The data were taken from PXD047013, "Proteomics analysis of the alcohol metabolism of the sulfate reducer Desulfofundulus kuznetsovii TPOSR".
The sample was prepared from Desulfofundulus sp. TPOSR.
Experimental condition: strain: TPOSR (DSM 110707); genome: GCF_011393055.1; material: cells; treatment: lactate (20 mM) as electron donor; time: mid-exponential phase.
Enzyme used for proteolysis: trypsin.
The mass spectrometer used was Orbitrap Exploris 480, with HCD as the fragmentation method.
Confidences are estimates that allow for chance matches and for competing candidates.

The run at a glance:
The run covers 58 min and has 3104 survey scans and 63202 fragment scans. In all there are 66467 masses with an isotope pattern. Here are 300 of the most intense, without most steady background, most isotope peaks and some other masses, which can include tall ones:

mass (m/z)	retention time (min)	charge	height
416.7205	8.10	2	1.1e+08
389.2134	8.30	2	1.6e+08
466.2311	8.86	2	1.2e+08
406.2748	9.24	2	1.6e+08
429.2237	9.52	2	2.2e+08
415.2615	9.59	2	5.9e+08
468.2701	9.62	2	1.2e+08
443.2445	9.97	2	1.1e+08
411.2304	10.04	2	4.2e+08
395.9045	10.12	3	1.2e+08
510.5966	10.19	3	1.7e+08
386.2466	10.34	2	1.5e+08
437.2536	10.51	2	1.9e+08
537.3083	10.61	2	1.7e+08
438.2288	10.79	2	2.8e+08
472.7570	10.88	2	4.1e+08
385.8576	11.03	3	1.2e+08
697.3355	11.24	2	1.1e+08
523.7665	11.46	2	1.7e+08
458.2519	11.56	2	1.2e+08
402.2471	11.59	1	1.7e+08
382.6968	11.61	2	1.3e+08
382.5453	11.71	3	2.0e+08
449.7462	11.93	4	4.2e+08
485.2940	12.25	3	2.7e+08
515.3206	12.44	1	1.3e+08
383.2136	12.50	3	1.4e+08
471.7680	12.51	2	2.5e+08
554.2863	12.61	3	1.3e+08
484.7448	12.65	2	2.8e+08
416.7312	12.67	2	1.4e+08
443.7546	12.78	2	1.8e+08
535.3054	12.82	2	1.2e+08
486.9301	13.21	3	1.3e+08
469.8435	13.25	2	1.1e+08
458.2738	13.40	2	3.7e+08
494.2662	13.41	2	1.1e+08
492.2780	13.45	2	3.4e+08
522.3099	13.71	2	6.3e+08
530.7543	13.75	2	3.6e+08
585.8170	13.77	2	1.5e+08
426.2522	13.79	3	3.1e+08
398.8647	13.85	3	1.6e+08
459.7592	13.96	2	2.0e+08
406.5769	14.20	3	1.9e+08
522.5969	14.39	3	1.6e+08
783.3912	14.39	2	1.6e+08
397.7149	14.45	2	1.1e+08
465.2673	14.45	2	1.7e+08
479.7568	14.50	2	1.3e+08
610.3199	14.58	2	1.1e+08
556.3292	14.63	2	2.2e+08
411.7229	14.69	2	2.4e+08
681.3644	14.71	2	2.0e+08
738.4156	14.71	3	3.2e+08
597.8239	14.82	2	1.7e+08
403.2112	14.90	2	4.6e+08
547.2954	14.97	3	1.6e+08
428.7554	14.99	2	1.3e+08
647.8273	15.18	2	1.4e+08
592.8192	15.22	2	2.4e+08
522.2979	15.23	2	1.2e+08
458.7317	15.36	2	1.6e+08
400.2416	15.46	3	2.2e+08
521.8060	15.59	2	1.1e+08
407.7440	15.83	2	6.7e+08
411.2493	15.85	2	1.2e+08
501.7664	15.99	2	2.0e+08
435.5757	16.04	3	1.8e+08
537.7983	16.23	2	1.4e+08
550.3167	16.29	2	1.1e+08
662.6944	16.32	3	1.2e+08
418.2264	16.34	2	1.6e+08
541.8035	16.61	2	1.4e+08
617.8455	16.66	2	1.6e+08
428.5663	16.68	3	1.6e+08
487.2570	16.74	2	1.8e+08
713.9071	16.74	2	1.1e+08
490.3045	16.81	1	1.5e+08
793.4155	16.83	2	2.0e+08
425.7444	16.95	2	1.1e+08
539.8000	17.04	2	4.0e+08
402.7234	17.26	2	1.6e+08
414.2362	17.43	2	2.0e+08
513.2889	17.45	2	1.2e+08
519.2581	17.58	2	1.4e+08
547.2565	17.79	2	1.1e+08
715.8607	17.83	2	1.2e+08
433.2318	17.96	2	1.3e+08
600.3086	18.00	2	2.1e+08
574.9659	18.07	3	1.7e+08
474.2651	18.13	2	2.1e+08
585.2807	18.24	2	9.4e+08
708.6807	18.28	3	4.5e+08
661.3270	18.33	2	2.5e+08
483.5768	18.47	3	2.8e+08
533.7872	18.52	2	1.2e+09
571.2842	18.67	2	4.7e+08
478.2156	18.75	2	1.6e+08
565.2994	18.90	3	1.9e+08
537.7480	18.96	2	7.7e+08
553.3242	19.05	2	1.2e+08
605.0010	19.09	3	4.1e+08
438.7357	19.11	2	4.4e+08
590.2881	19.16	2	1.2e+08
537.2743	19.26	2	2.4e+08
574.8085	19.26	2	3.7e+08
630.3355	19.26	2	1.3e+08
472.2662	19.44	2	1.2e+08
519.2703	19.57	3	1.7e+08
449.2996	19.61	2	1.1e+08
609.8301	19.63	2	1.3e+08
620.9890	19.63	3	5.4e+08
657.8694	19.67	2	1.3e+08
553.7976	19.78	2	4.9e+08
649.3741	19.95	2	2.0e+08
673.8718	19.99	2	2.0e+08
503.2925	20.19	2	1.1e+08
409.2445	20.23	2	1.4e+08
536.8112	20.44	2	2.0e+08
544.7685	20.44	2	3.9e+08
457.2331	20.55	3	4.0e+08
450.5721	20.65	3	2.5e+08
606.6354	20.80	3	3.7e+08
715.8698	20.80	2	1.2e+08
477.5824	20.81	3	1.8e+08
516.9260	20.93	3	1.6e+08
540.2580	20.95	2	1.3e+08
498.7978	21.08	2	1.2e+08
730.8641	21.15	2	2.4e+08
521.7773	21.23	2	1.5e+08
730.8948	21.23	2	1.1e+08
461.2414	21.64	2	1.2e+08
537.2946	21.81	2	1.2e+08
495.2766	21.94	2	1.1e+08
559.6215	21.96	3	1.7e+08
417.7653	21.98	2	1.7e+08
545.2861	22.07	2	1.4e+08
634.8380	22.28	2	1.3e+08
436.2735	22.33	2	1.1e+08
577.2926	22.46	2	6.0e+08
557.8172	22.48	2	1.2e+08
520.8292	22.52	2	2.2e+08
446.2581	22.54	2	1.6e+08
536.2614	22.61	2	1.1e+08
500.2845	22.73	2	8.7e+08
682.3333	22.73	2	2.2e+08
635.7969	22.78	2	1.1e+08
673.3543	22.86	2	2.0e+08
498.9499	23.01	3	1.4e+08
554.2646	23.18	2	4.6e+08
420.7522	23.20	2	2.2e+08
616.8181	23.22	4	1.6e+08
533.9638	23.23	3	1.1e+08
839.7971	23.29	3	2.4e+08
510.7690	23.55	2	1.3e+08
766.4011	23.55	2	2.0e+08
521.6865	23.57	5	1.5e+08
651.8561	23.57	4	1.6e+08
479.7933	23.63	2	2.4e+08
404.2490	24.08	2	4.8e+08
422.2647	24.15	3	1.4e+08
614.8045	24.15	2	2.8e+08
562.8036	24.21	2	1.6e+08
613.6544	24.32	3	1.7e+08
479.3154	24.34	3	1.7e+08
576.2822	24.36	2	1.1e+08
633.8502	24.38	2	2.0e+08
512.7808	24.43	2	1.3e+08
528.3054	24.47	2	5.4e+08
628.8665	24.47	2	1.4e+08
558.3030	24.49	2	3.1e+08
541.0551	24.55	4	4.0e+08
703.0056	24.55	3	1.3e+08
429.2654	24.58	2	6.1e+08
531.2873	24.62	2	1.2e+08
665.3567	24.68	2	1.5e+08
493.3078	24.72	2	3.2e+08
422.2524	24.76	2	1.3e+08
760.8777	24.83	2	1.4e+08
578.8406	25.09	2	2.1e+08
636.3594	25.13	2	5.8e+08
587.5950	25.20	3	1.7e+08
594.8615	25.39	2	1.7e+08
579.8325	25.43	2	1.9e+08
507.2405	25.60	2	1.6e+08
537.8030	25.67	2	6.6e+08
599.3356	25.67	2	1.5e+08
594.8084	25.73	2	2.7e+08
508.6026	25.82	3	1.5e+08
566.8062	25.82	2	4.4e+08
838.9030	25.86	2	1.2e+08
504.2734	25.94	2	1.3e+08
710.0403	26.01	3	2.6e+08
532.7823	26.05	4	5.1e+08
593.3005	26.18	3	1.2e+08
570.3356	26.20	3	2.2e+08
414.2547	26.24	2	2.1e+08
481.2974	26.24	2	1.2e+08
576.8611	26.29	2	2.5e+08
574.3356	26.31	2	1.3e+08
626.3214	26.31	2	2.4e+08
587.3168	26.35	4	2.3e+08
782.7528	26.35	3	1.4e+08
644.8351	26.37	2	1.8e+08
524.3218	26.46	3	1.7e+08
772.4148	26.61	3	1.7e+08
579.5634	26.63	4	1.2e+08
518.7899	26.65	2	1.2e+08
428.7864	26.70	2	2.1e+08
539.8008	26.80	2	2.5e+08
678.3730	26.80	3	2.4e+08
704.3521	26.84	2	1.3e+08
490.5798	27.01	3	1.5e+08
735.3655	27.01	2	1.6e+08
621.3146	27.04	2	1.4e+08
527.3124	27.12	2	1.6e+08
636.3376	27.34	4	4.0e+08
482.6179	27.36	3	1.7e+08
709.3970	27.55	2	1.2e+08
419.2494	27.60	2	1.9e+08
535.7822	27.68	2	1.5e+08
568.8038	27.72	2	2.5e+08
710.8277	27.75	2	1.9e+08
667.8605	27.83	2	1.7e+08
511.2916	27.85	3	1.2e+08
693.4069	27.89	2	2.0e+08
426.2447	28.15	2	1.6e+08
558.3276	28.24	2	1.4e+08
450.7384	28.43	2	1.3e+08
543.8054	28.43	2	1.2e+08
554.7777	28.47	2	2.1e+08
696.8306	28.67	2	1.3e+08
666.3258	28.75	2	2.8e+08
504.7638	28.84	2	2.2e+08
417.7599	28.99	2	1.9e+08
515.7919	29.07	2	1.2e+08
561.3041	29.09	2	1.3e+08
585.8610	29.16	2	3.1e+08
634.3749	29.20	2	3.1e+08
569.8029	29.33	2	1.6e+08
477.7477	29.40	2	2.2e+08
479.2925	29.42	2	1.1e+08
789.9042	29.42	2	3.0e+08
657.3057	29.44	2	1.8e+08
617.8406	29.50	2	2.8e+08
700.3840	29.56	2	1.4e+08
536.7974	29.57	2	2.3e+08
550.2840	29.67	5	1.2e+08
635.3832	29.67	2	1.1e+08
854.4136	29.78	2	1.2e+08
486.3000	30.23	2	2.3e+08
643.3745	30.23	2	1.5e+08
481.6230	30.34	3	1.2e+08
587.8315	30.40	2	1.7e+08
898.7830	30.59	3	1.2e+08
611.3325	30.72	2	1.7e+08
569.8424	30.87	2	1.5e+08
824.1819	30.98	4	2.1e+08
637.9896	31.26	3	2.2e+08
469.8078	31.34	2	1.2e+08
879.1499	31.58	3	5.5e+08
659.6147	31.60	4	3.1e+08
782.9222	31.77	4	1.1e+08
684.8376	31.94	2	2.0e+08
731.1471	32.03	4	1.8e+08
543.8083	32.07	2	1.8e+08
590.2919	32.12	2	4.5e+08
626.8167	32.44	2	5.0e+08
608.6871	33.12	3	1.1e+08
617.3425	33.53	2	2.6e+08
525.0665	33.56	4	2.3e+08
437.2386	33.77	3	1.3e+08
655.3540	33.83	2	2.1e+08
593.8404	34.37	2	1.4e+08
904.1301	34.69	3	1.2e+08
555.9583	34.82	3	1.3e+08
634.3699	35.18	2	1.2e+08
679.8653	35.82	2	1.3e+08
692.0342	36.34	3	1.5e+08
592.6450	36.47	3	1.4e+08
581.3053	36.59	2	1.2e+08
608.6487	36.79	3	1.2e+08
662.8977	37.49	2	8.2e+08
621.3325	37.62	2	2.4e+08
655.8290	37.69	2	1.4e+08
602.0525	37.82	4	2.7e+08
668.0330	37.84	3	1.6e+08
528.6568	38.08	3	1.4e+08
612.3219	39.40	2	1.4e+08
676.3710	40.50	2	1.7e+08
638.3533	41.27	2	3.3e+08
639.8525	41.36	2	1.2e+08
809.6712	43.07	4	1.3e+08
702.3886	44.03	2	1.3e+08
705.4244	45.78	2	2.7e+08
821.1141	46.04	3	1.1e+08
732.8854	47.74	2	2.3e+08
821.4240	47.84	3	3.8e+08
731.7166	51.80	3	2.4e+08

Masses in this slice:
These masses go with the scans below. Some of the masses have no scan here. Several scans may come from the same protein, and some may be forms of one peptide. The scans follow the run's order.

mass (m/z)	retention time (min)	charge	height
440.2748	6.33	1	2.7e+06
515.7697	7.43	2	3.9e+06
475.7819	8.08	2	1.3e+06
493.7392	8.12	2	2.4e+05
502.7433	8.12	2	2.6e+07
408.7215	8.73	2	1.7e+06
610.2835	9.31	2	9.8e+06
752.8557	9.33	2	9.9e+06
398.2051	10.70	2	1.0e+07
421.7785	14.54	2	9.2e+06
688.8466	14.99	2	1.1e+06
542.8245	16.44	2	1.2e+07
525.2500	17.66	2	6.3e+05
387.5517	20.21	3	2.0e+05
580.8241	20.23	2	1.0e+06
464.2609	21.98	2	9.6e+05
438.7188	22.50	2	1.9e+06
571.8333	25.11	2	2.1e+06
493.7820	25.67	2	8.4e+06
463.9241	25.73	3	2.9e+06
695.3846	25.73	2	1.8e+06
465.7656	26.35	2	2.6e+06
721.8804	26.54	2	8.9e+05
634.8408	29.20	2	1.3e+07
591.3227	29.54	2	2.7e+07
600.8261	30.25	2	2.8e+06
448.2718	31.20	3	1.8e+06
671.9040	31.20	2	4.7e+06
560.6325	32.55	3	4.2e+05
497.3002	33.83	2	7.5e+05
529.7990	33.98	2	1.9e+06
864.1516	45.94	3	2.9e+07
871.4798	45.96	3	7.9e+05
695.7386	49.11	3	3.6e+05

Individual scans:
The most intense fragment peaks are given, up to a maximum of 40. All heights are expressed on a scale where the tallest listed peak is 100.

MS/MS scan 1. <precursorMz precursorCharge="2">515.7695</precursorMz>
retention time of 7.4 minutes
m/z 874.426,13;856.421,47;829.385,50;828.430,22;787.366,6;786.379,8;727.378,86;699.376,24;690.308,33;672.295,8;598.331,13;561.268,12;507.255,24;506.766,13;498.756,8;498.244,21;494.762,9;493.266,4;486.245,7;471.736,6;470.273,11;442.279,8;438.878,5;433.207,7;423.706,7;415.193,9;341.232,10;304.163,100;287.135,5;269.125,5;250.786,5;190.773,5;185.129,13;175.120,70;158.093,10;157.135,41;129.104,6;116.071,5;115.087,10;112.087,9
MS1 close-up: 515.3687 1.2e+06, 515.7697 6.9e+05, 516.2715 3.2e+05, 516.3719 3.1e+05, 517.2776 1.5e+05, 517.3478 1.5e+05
Suggested sequence: AIREQEER
Confidence: very strong
Source protein: Phosphoglucosamine mutase (glmM, A0A1M6E4G1, Desulfofundulus thermosubterraneus)
Peak annotations: 304.163 = y2, 727.378 = b6, 175.120 = y1, 829.385 = y6-NH3, 856.421 = b7, 157.135 = a2, 690.308 = y5, 507.255 = p-NH3^2+, 699.376 = a6, 828.430 = a7, 185.129 = b2, 598.331 = b5, 506.766 = p-H2O^2+, 561.268 = y4, 470.273 = b4, 341.232 = b3, 158.093 = y1-NH3, 415.193 = y3-H2O, 112.087 = immonium R-NH3, 442.279 = a4, 672.295 = y5-H2O, 423.706 = y6^2+, 433.207 = y3, 471.736 = y7-NH3^2+, 287.135 = y2-NH3

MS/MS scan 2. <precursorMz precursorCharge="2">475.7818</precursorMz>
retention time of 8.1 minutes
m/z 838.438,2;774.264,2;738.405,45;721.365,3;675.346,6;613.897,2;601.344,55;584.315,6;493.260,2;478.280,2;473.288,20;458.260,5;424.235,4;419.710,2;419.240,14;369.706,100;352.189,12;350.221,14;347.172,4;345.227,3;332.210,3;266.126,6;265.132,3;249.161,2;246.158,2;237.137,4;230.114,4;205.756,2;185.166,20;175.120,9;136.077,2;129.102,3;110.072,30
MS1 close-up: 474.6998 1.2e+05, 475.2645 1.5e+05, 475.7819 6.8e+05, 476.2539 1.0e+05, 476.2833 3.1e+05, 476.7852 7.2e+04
Suggested sequence: LVHQQVAR
Confidence: very strong
Source protein: Gamma-glutamyl phosphate reductase (proA, A0A1M6FHS5, Desulfofundulus thermosubterraneus)
Peak annotations: 369.706 = y6^2+, 601.344 = y5, 738.405 = y6, 110.072 = immonium H, 185.166 = a2, 473.288 = y4, 419.240 = y7^2+, 350.221 = b3, 175.120 = y1, 266.126 = int. HQ, 584.315 = y5-NH3, 237.137 = int. VH, 332.210 = b3-H2O, 345.227 = y3, 478.280 = b4, 246.158 = y2

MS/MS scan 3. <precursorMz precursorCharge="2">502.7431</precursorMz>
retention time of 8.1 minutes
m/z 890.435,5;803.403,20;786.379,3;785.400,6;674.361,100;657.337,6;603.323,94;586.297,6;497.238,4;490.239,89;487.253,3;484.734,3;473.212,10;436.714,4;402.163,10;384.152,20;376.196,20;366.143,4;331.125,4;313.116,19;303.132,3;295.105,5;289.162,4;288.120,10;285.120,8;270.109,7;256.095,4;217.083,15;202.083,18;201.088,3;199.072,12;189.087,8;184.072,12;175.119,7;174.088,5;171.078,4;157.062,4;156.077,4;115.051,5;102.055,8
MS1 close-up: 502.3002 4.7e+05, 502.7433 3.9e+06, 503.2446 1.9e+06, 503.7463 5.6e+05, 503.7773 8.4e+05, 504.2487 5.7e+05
Suggested sequence: GGSEAINSNR
Confidence: very strong
Source protein: Gamma-glutamyl phosphate reductase (proA, A0A1M6FHS5, Desulfofundulus thermosubterraneus)
Peak annotations: 674.361 = y6, 603.323 = y5, 490.239 = y4, 803.403 = y7, 384.152 = b5-H2O, 376.196 = y3, 313.116 = b4-H2O, 202.083 = b3, 217.083 = int. SE, 184.072 = b3-H2O, 199.072 = int. SE-H2O, 402.163 = b5, 288.120 = int. SEA, 473.212 = y4-NH3, 102.055 = immonium E, 189.087 = int. SE-CO, 270.109 = int. SEA-H2O, 175.119 = y1, 657.337 = y6-NH3, 785.400 = y7-H2O, 586.297 = y5-NH3, 115.051 = b2, 890.435 = y8, 174.088 = a3, 331.125 = b4, 289.162 = y2, 436.714 = y8-H2O^2+, 497.238 = b6-H2O, 303.132 = a4, 201.088 = int. EA, 786.379 = y7-NH3

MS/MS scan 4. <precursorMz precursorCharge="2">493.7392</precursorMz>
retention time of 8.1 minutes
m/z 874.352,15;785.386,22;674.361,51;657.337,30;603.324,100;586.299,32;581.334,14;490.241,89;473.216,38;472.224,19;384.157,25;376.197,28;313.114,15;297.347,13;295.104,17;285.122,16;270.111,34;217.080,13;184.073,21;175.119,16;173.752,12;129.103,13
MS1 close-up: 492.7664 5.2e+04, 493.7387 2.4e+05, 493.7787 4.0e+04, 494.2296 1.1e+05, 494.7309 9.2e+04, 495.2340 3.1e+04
Compared with scan 3, this peptide measures about 18.01 Da lighter. The peaks in common include scan 3's y1, y3, y4, y5 and y6. Moved by the same mass: that scan's b4 to 313.114, b5 to 384.157, y7 to 785.386.
Suggested sequence: GGSE[Dehydrated]AINSNR
Confidence: moderate
Could also be: GGS[Dehydrated]EAINSNR [very weak]
Source protein: Gamma-glutamyl phosphate reductase (proA, A0A1M6FHS5, Desulfofundulus thermosubterraneus)
Peak annotations, assuming the first: 603.324 = y5, 490.241 = y4, 674.361 = y6, 473.216 = y4-NH3, 270.111 = int. SE[Dehydrated]A, 586.299 = y5-NH3, 657.337 = y6-NH3, 376.197 = y3, 384.157 = b5, 785.386 = y7, 184.073 = b3-H2O, 472.224 = y4-H2O, 295.104 = b4-H2O, 285.122 = a4, 175.119 = y1, 313.114 = b4

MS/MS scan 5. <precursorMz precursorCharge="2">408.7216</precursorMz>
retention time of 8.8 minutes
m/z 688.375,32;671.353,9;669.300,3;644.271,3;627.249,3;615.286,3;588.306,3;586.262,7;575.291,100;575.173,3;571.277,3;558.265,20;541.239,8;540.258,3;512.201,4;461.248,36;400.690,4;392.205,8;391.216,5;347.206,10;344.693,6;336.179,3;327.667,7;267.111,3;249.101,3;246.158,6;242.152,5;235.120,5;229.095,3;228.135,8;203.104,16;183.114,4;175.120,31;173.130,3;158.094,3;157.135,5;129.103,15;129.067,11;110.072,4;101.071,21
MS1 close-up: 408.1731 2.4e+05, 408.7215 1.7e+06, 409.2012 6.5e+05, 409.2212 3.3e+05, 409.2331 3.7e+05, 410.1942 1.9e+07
Suggested sequence: GALNNTAR
Confidence: very strong
Source protein: tRNA(Ile)-lysidine synthetase, N-terminal domain-containing protein (SAMN02745219_01244, A0A1M6ELS6, Desulfofundulus thermosubterraneus)
Peak annotations: 575.291 = y5, 461.248 = y4, 688.375 = y6, 175.120 = y1, 101.071 = a2, 558.265 = y5-NH3, 129.067 = b2, 347.206 = y3, 671.353 = y6-NH3, 228.135 = int. LN, 344.693 = y6^2+, 246.158 = y2, 242.152 = b3, 229.095 = int. NN, 158.094 = y1-NH3, 336.179 = y6-NH3^2+

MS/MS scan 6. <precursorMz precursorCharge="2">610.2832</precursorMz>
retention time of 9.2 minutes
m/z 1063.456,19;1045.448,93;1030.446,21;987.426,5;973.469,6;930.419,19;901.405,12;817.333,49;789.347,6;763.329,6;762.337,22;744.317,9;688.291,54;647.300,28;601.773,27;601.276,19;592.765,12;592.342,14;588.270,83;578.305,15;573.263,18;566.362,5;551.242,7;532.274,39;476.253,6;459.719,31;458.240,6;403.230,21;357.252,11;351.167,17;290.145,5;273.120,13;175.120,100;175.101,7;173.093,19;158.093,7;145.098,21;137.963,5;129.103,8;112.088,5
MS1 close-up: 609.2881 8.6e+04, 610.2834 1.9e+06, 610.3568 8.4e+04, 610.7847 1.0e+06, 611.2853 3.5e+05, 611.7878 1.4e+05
Suggested sequence: TAERDN[Deamidated]EIDR
Confidence: very strong
Source protein: ATP synthase epsilon chain (atpC, A0A1M6HP96, Desulfofundulus thermosubterraneus)
Peak annotations: 175.120 = y1, 1045.448 = b9, 688.291 = b6, 817.333 = b7, 532.274 = y4, 459.719 = y7^2+, 647.300 = y5, 601.773 = p-NH3^2+, 762.337 = y6, 1030.446 = y8-NH3, 403.230 = y3, 145.098 = a2, 930.419 = b8, 601.276 = p-H2O^2+, 173.093 = b2, 573.263 = b5, 273.120 = y2-NH3, 901.405 = y7-NH3, 744.317 = y6-H2O, 158.093 = y1-NH3, 551.242 = y9-NH3^2+, 458.240 = b4, 112.088 = immonium R-NH3, 290.145 = y2

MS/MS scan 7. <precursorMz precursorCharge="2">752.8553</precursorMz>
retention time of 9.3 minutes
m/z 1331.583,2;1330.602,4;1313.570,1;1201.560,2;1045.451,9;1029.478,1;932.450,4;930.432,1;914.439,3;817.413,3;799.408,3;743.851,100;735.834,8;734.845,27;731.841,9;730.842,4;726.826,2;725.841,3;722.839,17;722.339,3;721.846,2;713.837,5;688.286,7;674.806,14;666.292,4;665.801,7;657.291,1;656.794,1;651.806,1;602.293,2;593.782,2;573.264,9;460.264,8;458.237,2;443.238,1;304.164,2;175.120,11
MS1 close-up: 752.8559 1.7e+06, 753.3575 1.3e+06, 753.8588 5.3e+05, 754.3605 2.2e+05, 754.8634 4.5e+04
Against scan 6, the neutral mass is about 285.14 Da heavier. Recurring here: that scan's b4, b5, b6, b8, b9 and y1. Shifted by that mass, divided by the ion's charge: that scan's y4 to 817.413 (y6 here), y5 to 932.450 (y7 here), y7^2+ to 602.293 (y9^2+ here).
Suggested sequence: TAERDN[Deamidated]EIDRER
Confidence: very strong
Source protein: ATP synthase epsilon chain (atpC, A0A1M6HP96, Desulfofundulus thermosubterraneus)
Peak annotations: 743.851 = p-H2O^2+, 175.120 = y1, 573.264 = b5, 1045.451 = b9, 460.264 = y3, 665.801 = b11^2+, 688.286 = b6, 932.450 = y7, 1330.602 = b11, 817.413 = y6, 799.408 = y6-H2O, 914.439 = y7-H2O, 593.782 = y9-NH3^2+, 602.293 = y9^2+, 1201.560 = b10, 458.237 = b4, 304.164 = y2, 1313.570 = b11-NH3, 657.291 = b11-NH3^2+, 930.432 = b8, 443.238 = y3-NH3, 656.794 = b11-H2O^2+, 1029.478 = y8-H2O

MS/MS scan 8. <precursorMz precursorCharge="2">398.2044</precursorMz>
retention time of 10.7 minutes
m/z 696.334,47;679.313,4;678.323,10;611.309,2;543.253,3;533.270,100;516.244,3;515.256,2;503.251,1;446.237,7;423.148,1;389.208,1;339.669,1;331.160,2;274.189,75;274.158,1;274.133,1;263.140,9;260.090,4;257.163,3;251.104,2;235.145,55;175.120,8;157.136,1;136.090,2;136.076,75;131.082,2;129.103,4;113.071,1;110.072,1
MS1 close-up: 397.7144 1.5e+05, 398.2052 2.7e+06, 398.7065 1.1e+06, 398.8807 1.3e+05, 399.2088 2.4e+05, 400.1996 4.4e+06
Suggested sequence: VYSGDVR
Confidence: very strong
Source protein: ATP synthase epsilon chain (atpC, A0A1M6HP96, Desulfofundulus thermosubterraneus)
Peak annotations: 533.270 = y5, 274.189 = y2, 136.076 = immonium Y, 235.145 = a2, 696.334 = y6, 678.323 = y6-H2O, 263.140 = b2, 175.120 = y1, 446.237 = y4, 260.090 = int. SGD, 679.313 = y6-NH3, 257.163 = y2-NH3, 516.244 = y5-NH3, 515.256 = y5-H2O, 251.104 = int. YS, 339.669 = y6-H2O^2+

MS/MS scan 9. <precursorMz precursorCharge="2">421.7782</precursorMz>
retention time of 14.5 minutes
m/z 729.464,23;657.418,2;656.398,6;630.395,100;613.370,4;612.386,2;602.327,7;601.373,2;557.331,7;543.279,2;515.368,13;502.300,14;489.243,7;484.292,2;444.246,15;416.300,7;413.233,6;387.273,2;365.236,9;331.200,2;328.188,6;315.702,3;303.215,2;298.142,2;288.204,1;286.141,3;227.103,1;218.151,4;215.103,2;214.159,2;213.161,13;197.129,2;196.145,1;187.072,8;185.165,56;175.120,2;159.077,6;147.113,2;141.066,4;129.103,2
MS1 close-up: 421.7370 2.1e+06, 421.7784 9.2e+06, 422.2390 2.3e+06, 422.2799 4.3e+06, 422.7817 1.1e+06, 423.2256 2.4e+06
Suggested sequence: LVDVIRK
Confidence: very strong
Source protein: Phosphoglucosamine mutase (glmM, A0A1M6E4G1, Desulfofundulus thermosubterraneus)
Peak annotations: 630.395 = y5, 185.165 = a2, 729.464 = y6, 515.368 = y4, 213.161 = b2, 365.236 = y6^2+, 416.300 = y3, 328.188 = b3, 613.370 = y5-NH3, 315.702 = y5^2+, 484.292 = int. DVIR, 612.386 = y5-H2O, 129.103 = y1-H2O, 303.215 = y2, 215.103 = int. VD, 147.113 = y1

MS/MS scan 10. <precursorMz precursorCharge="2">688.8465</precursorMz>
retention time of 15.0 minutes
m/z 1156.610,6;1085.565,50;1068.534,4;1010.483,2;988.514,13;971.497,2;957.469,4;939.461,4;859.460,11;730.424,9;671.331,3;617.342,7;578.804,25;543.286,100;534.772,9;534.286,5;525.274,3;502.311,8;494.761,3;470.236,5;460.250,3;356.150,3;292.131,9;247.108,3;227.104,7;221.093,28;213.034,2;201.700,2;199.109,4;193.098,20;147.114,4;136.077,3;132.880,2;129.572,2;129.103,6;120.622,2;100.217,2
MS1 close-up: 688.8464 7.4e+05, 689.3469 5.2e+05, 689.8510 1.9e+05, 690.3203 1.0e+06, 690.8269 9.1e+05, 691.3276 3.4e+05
Suggested sequence: GYAPEEIDRAQK
Confidence: very strong
Source protein: Nucleotidyltransferase domain-containing protein (GFC01_00810, A0A6N7ILI4, Desulfofundulus thermobenzoicus)
Peak annotations: 543.286 = y9^2+, 1085.565 = y9, 221.093 = b2, 578.804 = y10^2+, 193.098 = a2, 988.514 = y8, 859.460 = y7, 730.424 = y6, 292.131 = b3, 534.772 = y9-NH3^2+, 502.311 = y4, 227.104 = int. PE, 617.342 = y5, 129.103 = y1-H2O, 1156.610 = y10, 534.286 = y9-H2O^2+, 199.109 = int. PE-CO, 1068.534 = y9-NH3, 147.114 = y1, 494.761 = y8^2+, 356.150 = int. PEE, 136.077 = immonium Y, 971.497 = y8-NH3

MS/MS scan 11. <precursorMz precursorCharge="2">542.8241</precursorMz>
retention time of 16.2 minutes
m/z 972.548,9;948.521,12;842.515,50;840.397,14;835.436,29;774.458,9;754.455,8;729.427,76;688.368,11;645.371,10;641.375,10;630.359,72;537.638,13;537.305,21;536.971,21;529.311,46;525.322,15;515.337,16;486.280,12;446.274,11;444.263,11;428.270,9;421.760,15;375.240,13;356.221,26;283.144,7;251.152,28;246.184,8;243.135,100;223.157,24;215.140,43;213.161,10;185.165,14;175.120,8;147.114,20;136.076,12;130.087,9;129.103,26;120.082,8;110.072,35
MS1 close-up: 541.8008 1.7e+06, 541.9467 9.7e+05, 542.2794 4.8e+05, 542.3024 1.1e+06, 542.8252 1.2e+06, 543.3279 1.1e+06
Suggested sequence: LEIVTPERK
Confidence: very strong
Source protein: ATP synthase epsilon chain (atpC, A0A1M6HP96, Desulfofundulus thermosubterraneus)
Peak annotations: 243.135 = b2, 729.427 = y6, 630.359 = y5, 842.515 = y7, 529.311 = y4, 215.140 = a2, 129.103 = y1-H2O, 356.221 = b3, 147.114 = y1, 421.760 = y7^2+, 185.165 = int. IV-CO, 486.280 = y8^2+, 213.161 = int. IV, 130.087 = y1-NH3

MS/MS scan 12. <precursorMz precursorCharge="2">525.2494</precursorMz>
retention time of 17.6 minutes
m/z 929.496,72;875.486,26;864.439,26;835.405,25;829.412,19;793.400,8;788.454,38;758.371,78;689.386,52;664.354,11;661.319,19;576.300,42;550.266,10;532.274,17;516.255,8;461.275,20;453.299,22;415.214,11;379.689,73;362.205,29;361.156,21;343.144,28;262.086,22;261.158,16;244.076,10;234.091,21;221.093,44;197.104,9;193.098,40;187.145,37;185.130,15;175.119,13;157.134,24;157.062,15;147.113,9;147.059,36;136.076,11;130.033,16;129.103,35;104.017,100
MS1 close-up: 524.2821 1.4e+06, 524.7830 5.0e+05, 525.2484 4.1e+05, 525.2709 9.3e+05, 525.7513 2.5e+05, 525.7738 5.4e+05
Against scan 10, this peptide measures about 327.19 Da lighter. Recurring here: that scan's b2. Moved by the same mass, divided by the ion's charge: scan 10's y4 to 175.119 (y1 here), y7 to 532.274 (y4 here), y8 to 661.319 (y5 here), y9 to 758.371 (y6 here), y9^2+ to 379.689 (y6^2+ here).
Suggested sequence: GYAPEEIDR
Confidence: very strong
Source protein: Nucleotidyltransferase domain-containing protein (GFC01_00810, A0A6N7ILI4, Desulfofundulus thermobenzoicus)
Peak annotations: 758.371 = y6, 379.689 = y6^2+, 221.093 = b2, 193.098 = a2, 829.412 = y7, 661.319 = y5, 532.274 = y4, 175.119 = y1, 136.076 = immonium Y

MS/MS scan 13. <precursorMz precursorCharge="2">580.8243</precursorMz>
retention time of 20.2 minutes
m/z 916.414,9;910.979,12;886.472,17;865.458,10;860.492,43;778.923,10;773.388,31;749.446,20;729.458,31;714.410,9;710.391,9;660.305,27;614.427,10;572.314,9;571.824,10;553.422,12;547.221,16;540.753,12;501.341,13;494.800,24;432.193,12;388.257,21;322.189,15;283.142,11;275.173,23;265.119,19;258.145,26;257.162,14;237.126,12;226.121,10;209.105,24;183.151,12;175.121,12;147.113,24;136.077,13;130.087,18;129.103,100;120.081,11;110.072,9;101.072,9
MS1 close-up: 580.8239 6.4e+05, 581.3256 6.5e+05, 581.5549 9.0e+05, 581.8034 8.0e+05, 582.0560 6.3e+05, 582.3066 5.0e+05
Suggested sequence: GDKMDIIIQK
Confidence: very strong
Source protein: Ribosomal RNA small subunit methyltransferase E (GFC01_05200, A0A6N7INR8, Desulfofundulus thermobenzoicus)
Peak annotations: 129.103 = y1-H2O, 860.492 = y7, 729.458 = y6, 773.388 = b7, 660.305 = b6, 258.145 = y2-NH3, 494.800 = y8^2+, 147.113 = y1, 275.173 = y2, 388.257 = y3, 130.087 = y1-NH3, 886.472 = b8, 547.221 = b5, 257.162 = y2-H2O, 501.341 = y4, 432.193 = b4, 283.142 = b3-H2O, 571.824 = p-H2O^2+, 614.427 = y5, 572.314 = p-NH3^2+, 101.072 = immonium Q

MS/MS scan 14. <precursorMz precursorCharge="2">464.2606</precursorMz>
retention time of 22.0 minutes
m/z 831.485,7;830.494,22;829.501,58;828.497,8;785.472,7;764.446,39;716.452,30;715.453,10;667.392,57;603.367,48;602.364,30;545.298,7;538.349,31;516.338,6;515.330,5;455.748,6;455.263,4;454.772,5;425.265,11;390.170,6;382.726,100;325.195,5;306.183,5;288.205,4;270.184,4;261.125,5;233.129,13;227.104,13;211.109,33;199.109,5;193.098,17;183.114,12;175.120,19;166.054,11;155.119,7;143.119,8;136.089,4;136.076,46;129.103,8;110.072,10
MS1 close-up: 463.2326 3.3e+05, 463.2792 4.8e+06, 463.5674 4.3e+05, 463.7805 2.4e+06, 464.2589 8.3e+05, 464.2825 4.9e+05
Suggested sequence: YPELHLR
Confidence: very strong
Source protein: tRNA(Ile)-lysidine synthetase, N-terminal domain-containing protein (SAMN02745219_01244, A0A1M6ELS6, Desulfofundulus thermosubterraneus)
Peak annotations: 382.726 = y6^2+, 667.392 = y5, 136.076 = immonium Y, 764.446 = y6, 538.349 = y4, 175.120 = y1, 233.129 = a2, 227.104 = int. PE, 425.265 = y3, 110.072 = immonium H, 455.748 = p-NH3^2+, 390.170 = b3, 325.195 = y5-H2O^2+, 199.109 = int. PE-CO, 261.125 = b2, 288.205 = y2

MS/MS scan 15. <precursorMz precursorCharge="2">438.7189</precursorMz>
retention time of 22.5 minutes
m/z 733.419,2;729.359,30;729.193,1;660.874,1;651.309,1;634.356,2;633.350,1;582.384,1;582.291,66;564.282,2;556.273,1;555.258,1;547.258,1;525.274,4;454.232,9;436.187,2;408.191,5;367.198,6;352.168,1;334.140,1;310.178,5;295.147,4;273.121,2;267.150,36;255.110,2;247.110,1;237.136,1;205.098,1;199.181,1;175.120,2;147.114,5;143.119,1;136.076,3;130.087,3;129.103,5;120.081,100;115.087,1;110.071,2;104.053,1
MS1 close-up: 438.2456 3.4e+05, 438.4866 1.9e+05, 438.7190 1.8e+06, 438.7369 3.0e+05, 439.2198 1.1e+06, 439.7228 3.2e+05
Suggested sequence: FFGASGYK
Confidence: very strong
Source protein: Phosphoglucosamine mutase (glmM, A0A1M6E4G1, Desulfofundulus thermosubterraneus)
Peak annotations: 120.081 = immonium F, 582.291 = y6, 267.150 = a2, 729.359 = y7, 454.232 = y4, 367.198 = y3, 129.103 = y1-H2O, 147.114 = y1, 310.178 = y2, 295.147 = b2, 525.274 = y5, 136.076 = immonium Y, 130.087 = y1-NH3, 564.282 = y6-H2O, 273.121 = int. GASG, 205.098 = int. FG, 352.168 = b3

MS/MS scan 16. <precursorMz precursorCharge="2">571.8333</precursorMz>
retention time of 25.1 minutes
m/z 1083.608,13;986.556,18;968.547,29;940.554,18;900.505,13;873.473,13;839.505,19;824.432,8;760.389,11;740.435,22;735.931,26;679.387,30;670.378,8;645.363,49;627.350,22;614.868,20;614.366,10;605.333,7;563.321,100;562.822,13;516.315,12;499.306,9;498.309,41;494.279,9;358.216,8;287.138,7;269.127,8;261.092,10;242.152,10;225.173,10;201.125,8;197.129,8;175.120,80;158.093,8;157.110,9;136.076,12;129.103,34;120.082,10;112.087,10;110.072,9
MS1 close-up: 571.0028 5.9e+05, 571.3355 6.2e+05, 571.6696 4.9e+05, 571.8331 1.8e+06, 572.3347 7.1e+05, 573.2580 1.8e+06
Suggested sequence: RLLDEIVER
Confidence: very strong
Source protein: Phosphate ABC transporter ATP-binding protein, PhoT family (SAMN02745219_00662, A0A1M6CFW5, Desulfofundulus thermosubterraneus)
Peak annotations: 563.321 = p-NH3^2+, 175.120 = y1, 645.363 = y5, 498.309 = b4, 968.547 = b8, 740.435 = b6, 627.350 = b5, 839.505 = b7, 986.556 = y8, 940.554 = a8, 873.473 = y7, 516.315 = y4, 760.389 = y6, 112.087 = immonium R-NH3, 157.110 = y1-H2O, 158.093 = y1-NH3, 287.138 = y2-NH3

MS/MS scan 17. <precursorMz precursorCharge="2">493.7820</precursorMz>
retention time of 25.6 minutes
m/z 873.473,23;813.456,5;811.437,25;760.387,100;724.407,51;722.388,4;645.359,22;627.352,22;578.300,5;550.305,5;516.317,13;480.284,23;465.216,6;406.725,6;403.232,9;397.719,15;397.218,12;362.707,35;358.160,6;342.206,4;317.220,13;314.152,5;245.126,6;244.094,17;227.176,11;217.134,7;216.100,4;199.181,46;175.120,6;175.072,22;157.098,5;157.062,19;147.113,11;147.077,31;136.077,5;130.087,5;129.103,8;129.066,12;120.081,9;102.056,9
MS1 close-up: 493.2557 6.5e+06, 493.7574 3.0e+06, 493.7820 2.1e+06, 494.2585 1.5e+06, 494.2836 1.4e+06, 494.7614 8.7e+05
Against scan 16, this peptide measures about 156.10 Da lighter. The peaks in common include that scan's y1, y4, y5, y6 and y7. Moved by the same mass: scan 16's b4 to 342.206 (b3 here).
Suggested sequence: LLDEIVER
Confidence: strong
Source protein: Phosphate ABC transporter ATP-binding protein, PhoT family (SAMN02745219_00662, A0A1M6CFW5, Desulfofundulus thermosubterraneus)
Peak annotations: 760.387 = y6, 199.181 = a2, 873.473 = y7, 645.359 = y5, 627.352 = y5-H2O, 516.317 = y4, 227.176 = b2, 102.056 = immonium E, 403.232 = y3, 175.120 = y1, 358.160 = int. LDE, 342.206 = b3
Another precursor seems to contribute: SSSPFYGLK (2+), giving 147.113 = y1, 175.072 = b2, 317.220 = y3, 480.284 = y4, 724.407 = y6, 811.437 = y7

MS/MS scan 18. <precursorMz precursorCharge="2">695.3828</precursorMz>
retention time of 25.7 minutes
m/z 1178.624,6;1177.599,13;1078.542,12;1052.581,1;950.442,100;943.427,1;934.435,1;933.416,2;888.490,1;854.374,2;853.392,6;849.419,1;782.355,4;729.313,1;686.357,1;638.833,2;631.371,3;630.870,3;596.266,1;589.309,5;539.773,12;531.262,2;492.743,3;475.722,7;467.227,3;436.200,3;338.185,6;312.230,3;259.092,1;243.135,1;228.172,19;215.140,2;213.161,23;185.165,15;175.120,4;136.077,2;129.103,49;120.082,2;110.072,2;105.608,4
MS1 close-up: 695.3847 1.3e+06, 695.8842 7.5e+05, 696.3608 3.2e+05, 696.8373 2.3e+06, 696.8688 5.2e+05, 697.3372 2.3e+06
Suggested sequence: LVVKPAWEEYR
Confidence: very strong
Source protein: Ribosomal protein L11 methyltransferase (prmA, A0A1M6AB36, Desulfofundulus thermosubterraneus)
Peak annotations: 950.442 = y7, 213.161 = b2, 228.172 = int. VK, 185.165 = a2, 1177.599 = y9, 1078.542 = y8, 539.773 = y8^2+, 475.722 = y7^2+, 338.185 = y2, 853.392 = y6, 589.309 = y9^2+, 175.120 = y1, 782.355 = y5, 312.230 = b3, 467.227 = y3, 136.077 = immonium Y, 933.416 = y7-NH3, 638.833 = y10^2+, 531.262 = y8-NH3^2+, 1052.581 = b9, 596.266 = y4, 259.092 = int. EE

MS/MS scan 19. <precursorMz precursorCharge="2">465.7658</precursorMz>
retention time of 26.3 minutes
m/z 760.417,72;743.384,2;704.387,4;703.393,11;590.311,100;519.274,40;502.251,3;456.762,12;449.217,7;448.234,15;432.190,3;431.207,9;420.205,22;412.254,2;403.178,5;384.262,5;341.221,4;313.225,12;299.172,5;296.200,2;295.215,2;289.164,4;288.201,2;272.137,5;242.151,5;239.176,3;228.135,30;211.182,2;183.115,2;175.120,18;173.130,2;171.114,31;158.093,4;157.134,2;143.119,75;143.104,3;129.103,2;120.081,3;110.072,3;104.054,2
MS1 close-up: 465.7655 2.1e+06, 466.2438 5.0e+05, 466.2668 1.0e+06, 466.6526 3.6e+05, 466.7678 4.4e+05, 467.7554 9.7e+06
Suggested sequence: GLGLAVMNR
Confidence: very strong
Source protein: Threonylcarbamoyl-AMP synthase (SAMN02745219_02050, A0A1M6HML0, Desulfofundulus thermosubterraneus)
Peak annotations: 590.311 = y5, 143.119 = a2, 760.417 = y7, 519.274 = y4, 171.114 = b2, 228.135 = b3, 420.205 = y3, 175.120 = y1, 313.225 = a4, 456.762 = p-H2O^2+, 703.393 = y6, 242.151 = int. GLA, 384.262 = a5, 272.137 = y2-NH3, 403.178 = y3-NH3, 158.093 = y1-NH3, 289.164 = y2, 341.221 = b4, 502.251 = y4-NH3, 743.384 = y7-NH3, 104.054 = immonium M, 412.254 = b5

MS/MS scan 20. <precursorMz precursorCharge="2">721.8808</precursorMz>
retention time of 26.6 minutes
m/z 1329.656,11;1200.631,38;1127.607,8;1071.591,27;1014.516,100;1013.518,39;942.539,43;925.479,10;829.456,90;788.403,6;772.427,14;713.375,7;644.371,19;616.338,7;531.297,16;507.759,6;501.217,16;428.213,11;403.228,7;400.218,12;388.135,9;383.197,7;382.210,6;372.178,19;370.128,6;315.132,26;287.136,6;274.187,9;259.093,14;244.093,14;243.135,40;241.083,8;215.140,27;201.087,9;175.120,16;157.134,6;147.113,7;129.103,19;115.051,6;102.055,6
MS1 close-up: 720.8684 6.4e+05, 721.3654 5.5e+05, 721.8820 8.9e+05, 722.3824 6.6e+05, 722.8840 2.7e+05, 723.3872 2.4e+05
Suggested sequence: IEEELGQLQEVR
Confidence: very strong
Source protein: GTP 3',8-cyclase (moaA, A0A1M6ACG8, Desulfofundulus thermosubterraneus)
Peak annotations: 829.456 = y7, 942.539 = y8, 243.135 = b2, 1200.631 = y10, 1071.591 = y9, 215.140 = a2, 372.178 = b3, 644.371 = y5, 531.297 = y4, 175.120 = y1, 501.217 = b4, 259.093 = int. EE, 772.427 = y6, 428.213 = int. ELGQ, 1329.656 = y11, 274.187 = y2, 388.135 = int. EEE, 241.083 = int. EE-H2O, 403.228 = y3, 713.375 = p-NH3^2+, 102.055 = immonium E, 370.128 = int. EEE-H2O

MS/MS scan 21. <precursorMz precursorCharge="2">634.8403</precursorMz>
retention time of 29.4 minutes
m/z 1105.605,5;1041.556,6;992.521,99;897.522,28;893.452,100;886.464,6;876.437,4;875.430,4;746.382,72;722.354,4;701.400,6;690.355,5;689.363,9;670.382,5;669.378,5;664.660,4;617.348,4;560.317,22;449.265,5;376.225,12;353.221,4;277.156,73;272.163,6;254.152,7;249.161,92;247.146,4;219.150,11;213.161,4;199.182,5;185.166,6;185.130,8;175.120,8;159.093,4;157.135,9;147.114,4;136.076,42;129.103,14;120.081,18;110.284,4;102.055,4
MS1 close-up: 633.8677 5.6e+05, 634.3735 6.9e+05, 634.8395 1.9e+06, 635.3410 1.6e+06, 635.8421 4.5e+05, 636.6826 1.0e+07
Suggested sequence: YIVFGEGQIRS
Confidence: very strong
Source protein: Gamma-glutamyl phosphate reductase (proA, A0A1M6FHS5, Desulfofundulus thermosubterraneus)
Peak annotations: 893.452 = y8, 992.521 = y9, 249.161 = a2, 277.156 = b2, 746.382 = y7, 136.076 = immonium Y, 560.317 = y5, 120.081 = immonium F, 376.225 = b3, 219.150 = int. VF-CO, 689.363 = y6, 185.166 = int. IV-CO, 1105.605 = y10, 876.437 = b8-H2O, 102.055 = immonium E, 247.146 = int. VF, 213.161 = int. IV

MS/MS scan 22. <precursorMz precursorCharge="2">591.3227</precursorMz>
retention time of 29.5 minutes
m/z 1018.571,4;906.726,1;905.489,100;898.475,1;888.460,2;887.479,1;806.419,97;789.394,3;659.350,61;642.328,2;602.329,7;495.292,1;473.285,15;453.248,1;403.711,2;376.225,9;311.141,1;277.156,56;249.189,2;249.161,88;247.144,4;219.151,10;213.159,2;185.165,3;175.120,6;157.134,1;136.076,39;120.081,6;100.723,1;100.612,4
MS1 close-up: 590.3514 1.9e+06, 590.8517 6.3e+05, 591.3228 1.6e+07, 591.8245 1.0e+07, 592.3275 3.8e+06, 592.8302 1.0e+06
Compared with scan 21, the neutral mass is about 87.04 Da lighter. The peaks in common include that scan's b2 and b3. Shifted by that mass: scan 21's y5 to 473.285 (y4 here), y6 to 602.329 (y5 here), y7 to 659.350 (y6 here), y8 to 806.419 (y7 here), y9 to 905.489 (y8 here).
Suggested sequence: YIVFGEGQIR
Confidence: very strong
Source protein: Gamma-glutamyl phosphate reductase (proA, A0A1M6FHS5, Desulfofundulus thermosubterraneus)
Peak annotations: 905.489 = y8, 806.419 = y7, 249.161 = a2, 659.350 = y6, 277.156 = b2, 136.076 = immonium Y, 473.285 = y4, 219.151 = int. VF-CO, 376.225 = b3, 602.329 = y5, 120.081 = immonium F, 175.120 = y1, 1018.571 = y9, 247.144 = int. VF, 185.165 = int. IV-CO, 789.394 = y7-NH3, 213.159 = int. IV, 642.328 = y6-NH3, 403.711 = y7^2+, 888.460 = y8-NH3, 453.248 = y8^2+, 887.479 = y8-H2O

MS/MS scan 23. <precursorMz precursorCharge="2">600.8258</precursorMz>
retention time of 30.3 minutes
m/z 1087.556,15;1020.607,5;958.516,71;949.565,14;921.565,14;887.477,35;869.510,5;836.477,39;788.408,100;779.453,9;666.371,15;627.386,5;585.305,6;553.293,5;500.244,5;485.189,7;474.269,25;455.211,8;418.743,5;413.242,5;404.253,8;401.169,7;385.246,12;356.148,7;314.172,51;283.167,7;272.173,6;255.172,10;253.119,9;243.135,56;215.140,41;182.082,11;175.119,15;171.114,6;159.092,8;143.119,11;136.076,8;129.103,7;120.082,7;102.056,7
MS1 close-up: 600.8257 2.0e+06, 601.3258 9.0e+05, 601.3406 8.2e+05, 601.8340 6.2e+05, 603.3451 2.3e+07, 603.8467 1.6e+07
Suggested sequence: LEAVWQGIER
Confidence: very strong
Source protein: GTP 3',8-cyclase (moaA, A0A1M6ACG8, Desulfofundulus thermosubterraneus)
Peak annotations: 788.408 = y6, 958.516 = y8, 243.135 = b2, 314.172 = b3, 215.140 = a2, 887.477 = y7, 474.269 = y4, 175.119 = y1, 1087.556 = y9, 385.246 = a4, 143.119 = int. AV-CO, 159.092 = immonium W, 102.056 = immonium E, 585.305 = y5-NH3, 171.114 = int. AV, 413.242 = b4

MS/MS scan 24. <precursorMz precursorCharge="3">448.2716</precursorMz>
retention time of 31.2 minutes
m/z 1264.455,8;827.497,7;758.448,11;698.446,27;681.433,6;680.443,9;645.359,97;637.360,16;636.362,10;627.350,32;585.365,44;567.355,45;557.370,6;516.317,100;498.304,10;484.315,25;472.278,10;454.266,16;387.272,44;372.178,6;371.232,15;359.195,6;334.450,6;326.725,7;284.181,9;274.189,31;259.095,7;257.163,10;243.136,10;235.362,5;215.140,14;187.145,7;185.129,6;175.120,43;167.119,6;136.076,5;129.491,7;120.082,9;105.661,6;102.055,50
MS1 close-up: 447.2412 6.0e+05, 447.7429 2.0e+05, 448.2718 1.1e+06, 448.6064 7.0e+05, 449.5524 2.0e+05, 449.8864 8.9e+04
Suggested sequence: KEILTLEEIVR
Confidence: very strong
Source protein: GTP 3',8-cyclase (moaA, A0A1M6ACG8, Desulfofundulus thermosubterraneus)
Peak annotations: 516.317 = y4, 645.359 = y5, 102.055 = immonium E, 567.355 = b5-H2O, 585.365 = b5, 387.272 = y3, 175.120 = y1, 627.350 = y5-H2O, 274.189 = y2, 698.446 = b6, 484.315 = b4, 371.232 = b3, 215.140 = int. LT, 758.448 = y6, 243.136 = int. EI, 498.304 = y4-H2O, 257.163 = y2-NH3, 680.443 = b6-H2O, 284.181 = b5-H2O^2+, 259.095 = int. EE, 827.497 = b7, 187.145 = int. LT-CO, 557.370 = a5, 372.178 = int. LEE

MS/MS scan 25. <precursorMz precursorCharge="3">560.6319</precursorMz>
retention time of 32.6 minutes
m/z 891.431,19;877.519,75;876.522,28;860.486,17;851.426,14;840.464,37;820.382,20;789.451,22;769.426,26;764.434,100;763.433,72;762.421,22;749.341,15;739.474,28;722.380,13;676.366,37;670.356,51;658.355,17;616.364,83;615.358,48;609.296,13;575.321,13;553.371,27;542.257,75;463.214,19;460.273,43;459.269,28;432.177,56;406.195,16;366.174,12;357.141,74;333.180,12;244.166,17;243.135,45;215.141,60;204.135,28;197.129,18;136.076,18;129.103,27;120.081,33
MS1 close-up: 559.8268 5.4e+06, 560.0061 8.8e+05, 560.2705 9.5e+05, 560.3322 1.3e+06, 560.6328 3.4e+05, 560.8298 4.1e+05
Suggested sequence: unknown

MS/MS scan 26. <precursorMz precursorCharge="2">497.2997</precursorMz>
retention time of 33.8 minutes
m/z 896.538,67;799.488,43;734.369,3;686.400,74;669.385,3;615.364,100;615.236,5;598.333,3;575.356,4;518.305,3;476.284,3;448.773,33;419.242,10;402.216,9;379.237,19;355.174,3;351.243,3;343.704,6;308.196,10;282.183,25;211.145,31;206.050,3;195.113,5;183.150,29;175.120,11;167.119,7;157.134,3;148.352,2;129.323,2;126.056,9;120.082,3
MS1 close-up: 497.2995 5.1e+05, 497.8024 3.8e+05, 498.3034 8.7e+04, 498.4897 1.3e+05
Suggested sequence: no reliable match

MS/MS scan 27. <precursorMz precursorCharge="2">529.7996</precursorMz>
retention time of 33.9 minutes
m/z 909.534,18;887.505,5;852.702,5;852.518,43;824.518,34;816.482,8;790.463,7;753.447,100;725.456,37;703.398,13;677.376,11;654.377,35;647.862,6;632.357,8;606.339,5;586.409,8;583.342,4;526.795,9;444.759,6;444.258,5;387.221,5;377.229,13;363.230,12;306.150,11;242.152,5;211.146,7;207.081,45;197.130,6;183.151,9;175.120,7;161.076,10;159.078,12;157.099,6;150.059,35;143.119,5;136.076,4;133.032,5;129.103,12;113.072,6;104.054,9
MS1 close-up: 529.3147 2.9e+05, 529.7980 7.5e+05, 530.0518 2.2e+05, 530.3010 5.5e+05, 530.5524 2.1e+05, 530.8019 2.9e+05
Suggested sequence: MRVPLGVVGM
Confidence: very strong
Source protein: Gamma-glutamyl phosphate reductase (proA, A0A1M6FHS5, Desulfofundulus thermosubterraneus)
Peak annotations: 753.447 = b7, 207.081 = y2, 852.518 = b8, 725.456 = a7, 654.377 = b6, 150.059 = y1, 824.518 = a8, 909.534 = b9, 377.229 = b7^2+, 129.103 = int. GV-CO, 306.150 = y3, 104.054 = immonium M, 183.151 = int. PL-CO, 211.146 = int. PL, 157.099 = int. GV, 197.130 = int. VP, 387.221 = b3

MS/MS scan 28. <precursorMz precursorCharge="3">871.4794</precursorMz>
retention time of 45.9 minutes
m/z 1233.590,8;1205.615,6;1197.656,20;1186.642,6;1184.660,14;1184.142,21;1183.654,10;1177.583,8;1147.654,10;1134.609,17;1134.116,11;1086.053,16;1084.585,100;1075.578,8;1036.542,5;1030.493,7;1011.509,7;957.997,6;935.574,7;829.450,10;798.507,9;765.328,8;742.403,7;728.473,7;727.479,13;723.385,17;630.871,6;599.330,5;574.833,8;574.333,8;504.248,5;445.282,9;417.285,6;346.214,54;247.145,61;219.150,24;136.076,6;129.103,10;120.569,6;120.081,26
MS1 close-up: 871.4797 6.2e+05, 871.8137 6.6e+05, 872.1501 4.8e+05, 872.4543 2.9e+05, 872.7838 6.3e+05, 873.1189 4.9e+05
Suggested sequence: FVVVPGVEGELGFLPDHAPLVSALK, carrying a sodium ion in place of a proton (+21.982 Da) at an undetermined site
Confidence: weak
Source protein: ATP synthase epsilon chain (atpC, A0A1M6HP96, Desulfofundulus thermosubterraneus), if the peptide is right
Peak annotations: 1084.585 = y21^2+, 247.145 = b2, 346.214 = b3, 120.081 = immonium F, 219.150 = a2, 1134.609 = y22^2+ iso1, 727.479 = y7, 1134.116 = y22^2+, 1183.654 = y23^2+, 129.103 = y1-H2O, 1147.654 = y11, 798.507 = y8, 445.282 = b4, 574.833 = y11^2+ iso1, 1075.578 = y21-H2O^2+, 574.333 = y11^2+, 935.574 = y9, 957.997 = y18^2+, 630.871 = y12^2+, 1205.615 = b12, 417.285 = a4

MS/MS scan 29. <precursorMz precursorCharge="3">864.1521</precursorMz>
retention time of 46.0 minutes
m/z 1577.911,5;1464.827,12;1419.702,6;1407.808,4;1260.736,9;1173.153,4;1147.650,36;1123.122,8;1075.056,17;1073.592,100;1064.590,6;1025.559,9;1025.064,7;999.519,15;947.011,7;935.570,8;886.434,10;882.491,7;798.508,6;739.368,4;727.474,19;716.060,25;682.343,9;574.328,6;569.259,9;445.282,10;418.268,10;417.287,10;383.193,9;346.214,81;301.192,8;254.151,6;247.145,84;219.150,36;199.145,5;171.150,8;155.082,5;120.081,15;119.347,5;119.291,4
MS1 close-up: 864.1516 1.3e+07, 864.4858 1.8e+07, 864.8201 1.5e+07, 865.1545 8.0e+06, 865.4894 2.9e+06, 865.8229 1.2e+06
Suggested sequence: FVVVPGVEGELGFLPDHAPLVSALK
Confidence: very strong
Source protein: ATP synthase epsilon chain (atpC, A0A1M6HP96, Desulfofundulus thermosubterraneus)
Peak annotations: 1073.592 = y21^2+, 247.145 = b2, 346.214 = b3, 1147.650 = y11, 219.150 = a2, 727.474 = y7, 120.081 = immonium F, 1464.827 = y14, 445.282 = b4, 417.287 = a4, 418.268 = y4, 1025.559 = y20^2+ iso1, 1260.736 = y12, 383.193 = int. PGVE, 569.259 = int. PGVEGE, 935.570 = y9, 171.150 = int. VV-CO, 1123.122 = y22^2+, 947.011 = y18^2+, 882.491 = y17^2+, 1025.064 = y20^2+, 254.151 = int. VPG, 798.508 = y8, 574.328 = y11^2+, 155.082 = int. PG, 1577.911 = y15, 199.145 = int. VV, 1407.808 = y13

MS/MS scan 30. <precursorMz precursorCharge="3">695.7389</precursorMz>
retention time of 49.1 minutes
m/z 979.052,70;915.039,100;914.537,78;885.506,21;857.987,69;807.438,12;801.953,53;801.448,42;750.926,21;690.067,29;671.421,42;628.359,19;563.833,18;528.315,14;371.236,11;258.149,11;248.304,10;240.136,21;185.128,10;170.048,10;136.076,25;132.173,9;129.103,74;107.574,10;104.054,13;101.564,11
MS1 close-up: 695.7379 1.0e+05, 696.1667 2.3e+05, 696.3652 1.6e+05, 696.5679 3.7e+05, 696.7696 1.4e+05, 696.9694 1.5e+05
Suggested sequence: KEILTLEEIVRVVEASTR
Confidence: strong
Source protein: GTP 3',8-cyclase (moaA, A0A1M6ACG8, Desulfofundulus thermosubterraneus)
Peak annotations: 915.039 = y16^2+ iso1, 914.537 = y16^2+, 979.052 = y17^2+, 857.987 = y15^2+, 801.953 = y14^2+ iso1, 801.448 = y14^2+, 690.067 = p-NH3^3+, 750.926 = y13^2+, 240.136 = b2-H2O, 258.149 = b2

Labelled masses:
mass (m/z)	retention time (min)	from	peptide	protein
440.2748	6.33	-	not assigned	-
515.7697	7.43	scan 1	AIREQEER	glmM
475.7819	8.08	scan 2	LVHQQVAR	proA
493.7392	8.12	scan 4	GGSE[Dehydrated]AINSNR (site uncertain)	proA
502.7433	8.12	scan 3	GGSEAINSNR	proA
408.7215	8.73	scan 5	GALNNTAR	tRNA(Ile)-lysidine synthetase, N-terminal domain-containing protein (A0A1M6ELS6)
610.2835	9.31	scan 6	TAERDN[Deamidated]EIDR	atpC
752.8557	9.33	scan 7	TAERDN[Deamidated]EIDRER	atpC
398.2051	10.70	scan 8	VYSGDVR	atpC
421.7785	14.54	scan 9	LVDVIRK	glmM
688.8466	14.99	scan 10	GYAPEEIDRAQK	Nucleotidyltransferase domain-containing protein (A0A6N7ILI4)
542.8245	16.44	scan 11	LEIVTPERK	atpC
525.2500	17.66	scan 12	GYAPEEIDR	Nucleotidyltransferase domain-containing protein (A0A6N7ILI4)
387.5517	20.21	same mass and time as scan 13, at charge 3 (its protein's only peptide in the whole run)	GDKMDIIIQK	Ribosomal RNA small subunit methyltransferase E (A0A6N7INR8) (rests on one peptide)
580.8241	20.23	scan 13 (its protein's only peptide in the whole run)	GDKMDIIIQK	Ribosomal RNA small subunit methyltransferase E (A0A6N7INR8) (rests on one peptide)
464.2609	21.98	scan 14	YPELHLR	tRNA(Ile)-lysidine synthetase, N-terminal domain-containing protein (A0A1M6ELS6)
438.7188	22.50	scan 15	FFGASGYK	glmM
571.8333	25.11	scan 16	RLLDEIVER	Phosphate ABC transporter ATP-binding protein, PhoT family (A0A1M6CFW5)
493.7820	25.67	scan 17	LLDEIVER	Phosphate ABC transporter ATP-binding protein, PhoT family (A0A1M6CFW5)
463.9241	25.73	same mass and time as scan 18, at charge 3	LVVKPAWEEYR	prmA
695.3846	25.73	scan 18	LVVKPAWEEYR	prmA
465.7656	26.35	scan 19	GLGLAVMNR	Threonylcarbamoyl-AMP synthase (A0A1M6HML0)
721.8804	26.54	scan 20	IEEELGQLQEVR	moaA
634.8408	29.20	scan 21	YIVFGEGQIRS	proA
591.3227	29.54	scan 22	YIVFGEGQIR	proA
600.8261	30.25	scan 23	LEAVWQGIER	moaA
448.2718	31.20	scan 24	KEILTLEEIVR	moaA
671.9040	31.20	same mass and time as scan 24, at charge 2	KEILTLEEIVR	moaA
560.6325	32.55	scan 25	not assigned	-
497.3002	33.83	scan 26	not assigned	-
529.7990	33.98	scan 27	MRVPLGVVGM	proA
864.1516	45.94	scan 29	FVVVPGVEGELGFLPDHAPLVSALK	atpC
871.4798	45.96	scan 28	FVVVPGVEGELGFLPDHAPLVSALK plus a sodium ion in place of a proton (+21.982 Da), site not determined (only a guess)	atpC, if the peptide is right
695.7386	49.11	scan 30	KEILTLEEIVRVVEASTR	moaA

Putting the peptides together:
- Scans 1, 9 and 15: 3 peptides of Phosphoglucosamine mutase (glmM, A0A1M6E4G1, Desulfofundulus thermosubterraneus). These scans cover residues 119-126, 400-407 and 444-450 of its 453 residues.
- Scans 2, 3, 4, 21, 22 and 27: 5 peptides of Gamma-glutamyl phosphate reductase (proA, A0A1M6FHS5, Desulfofundulus thermosubterraneus). These scans cover residues 115-124, 151-160, 267-274 and 410-420 of its 420 residues.
- Scans 5 and 14: 2 peptides of tRNA(Ile)-lysidine synthetase, N-terminal domain-containing protein (SAMN02745219_01244, A0A1M6ELS6, Desulfofundulus thermosubterraneus). These scans cover residues 116-123 and 219-225 of its 243 residues.
- Scans 6, 7, 8, 11 and 29: 5 peptides of ATP synthase epsilon chain (atpC, A0A1M6HP96, Desulfofundulus thermosubterraneus). These scans cover residues 8-48 and 83-94 of its 133 residues. Scan 28 may belong here too.
- Scans 10 and 12: 2 peptides of Nucleotidyltransferase domain-containing protein (GFC01_00810, A0A6N7ILI4, Desulfofundulus thermobenzoicus). These scans cover residues 82-93 of its 113 residues.
- Scans 16 and 17: 2 peptides of Phosphate ABC transporter ATP-binding protein, PhoT family (SAMN02745219_00662, A0A1M6CFW5, Desulfofundulus thermosubterraneus). These scans cover residues 120-128 of its 253 residues.
- Scans 20, 23, 24 and 30: 4 peptides of GTP 3',8-cyclase (moaA, A0A1M6ACG8, Desulfofundulus thermosubterraneus). These scans cover residues 80-97, 177-186 and 253-264 of its 367 residues.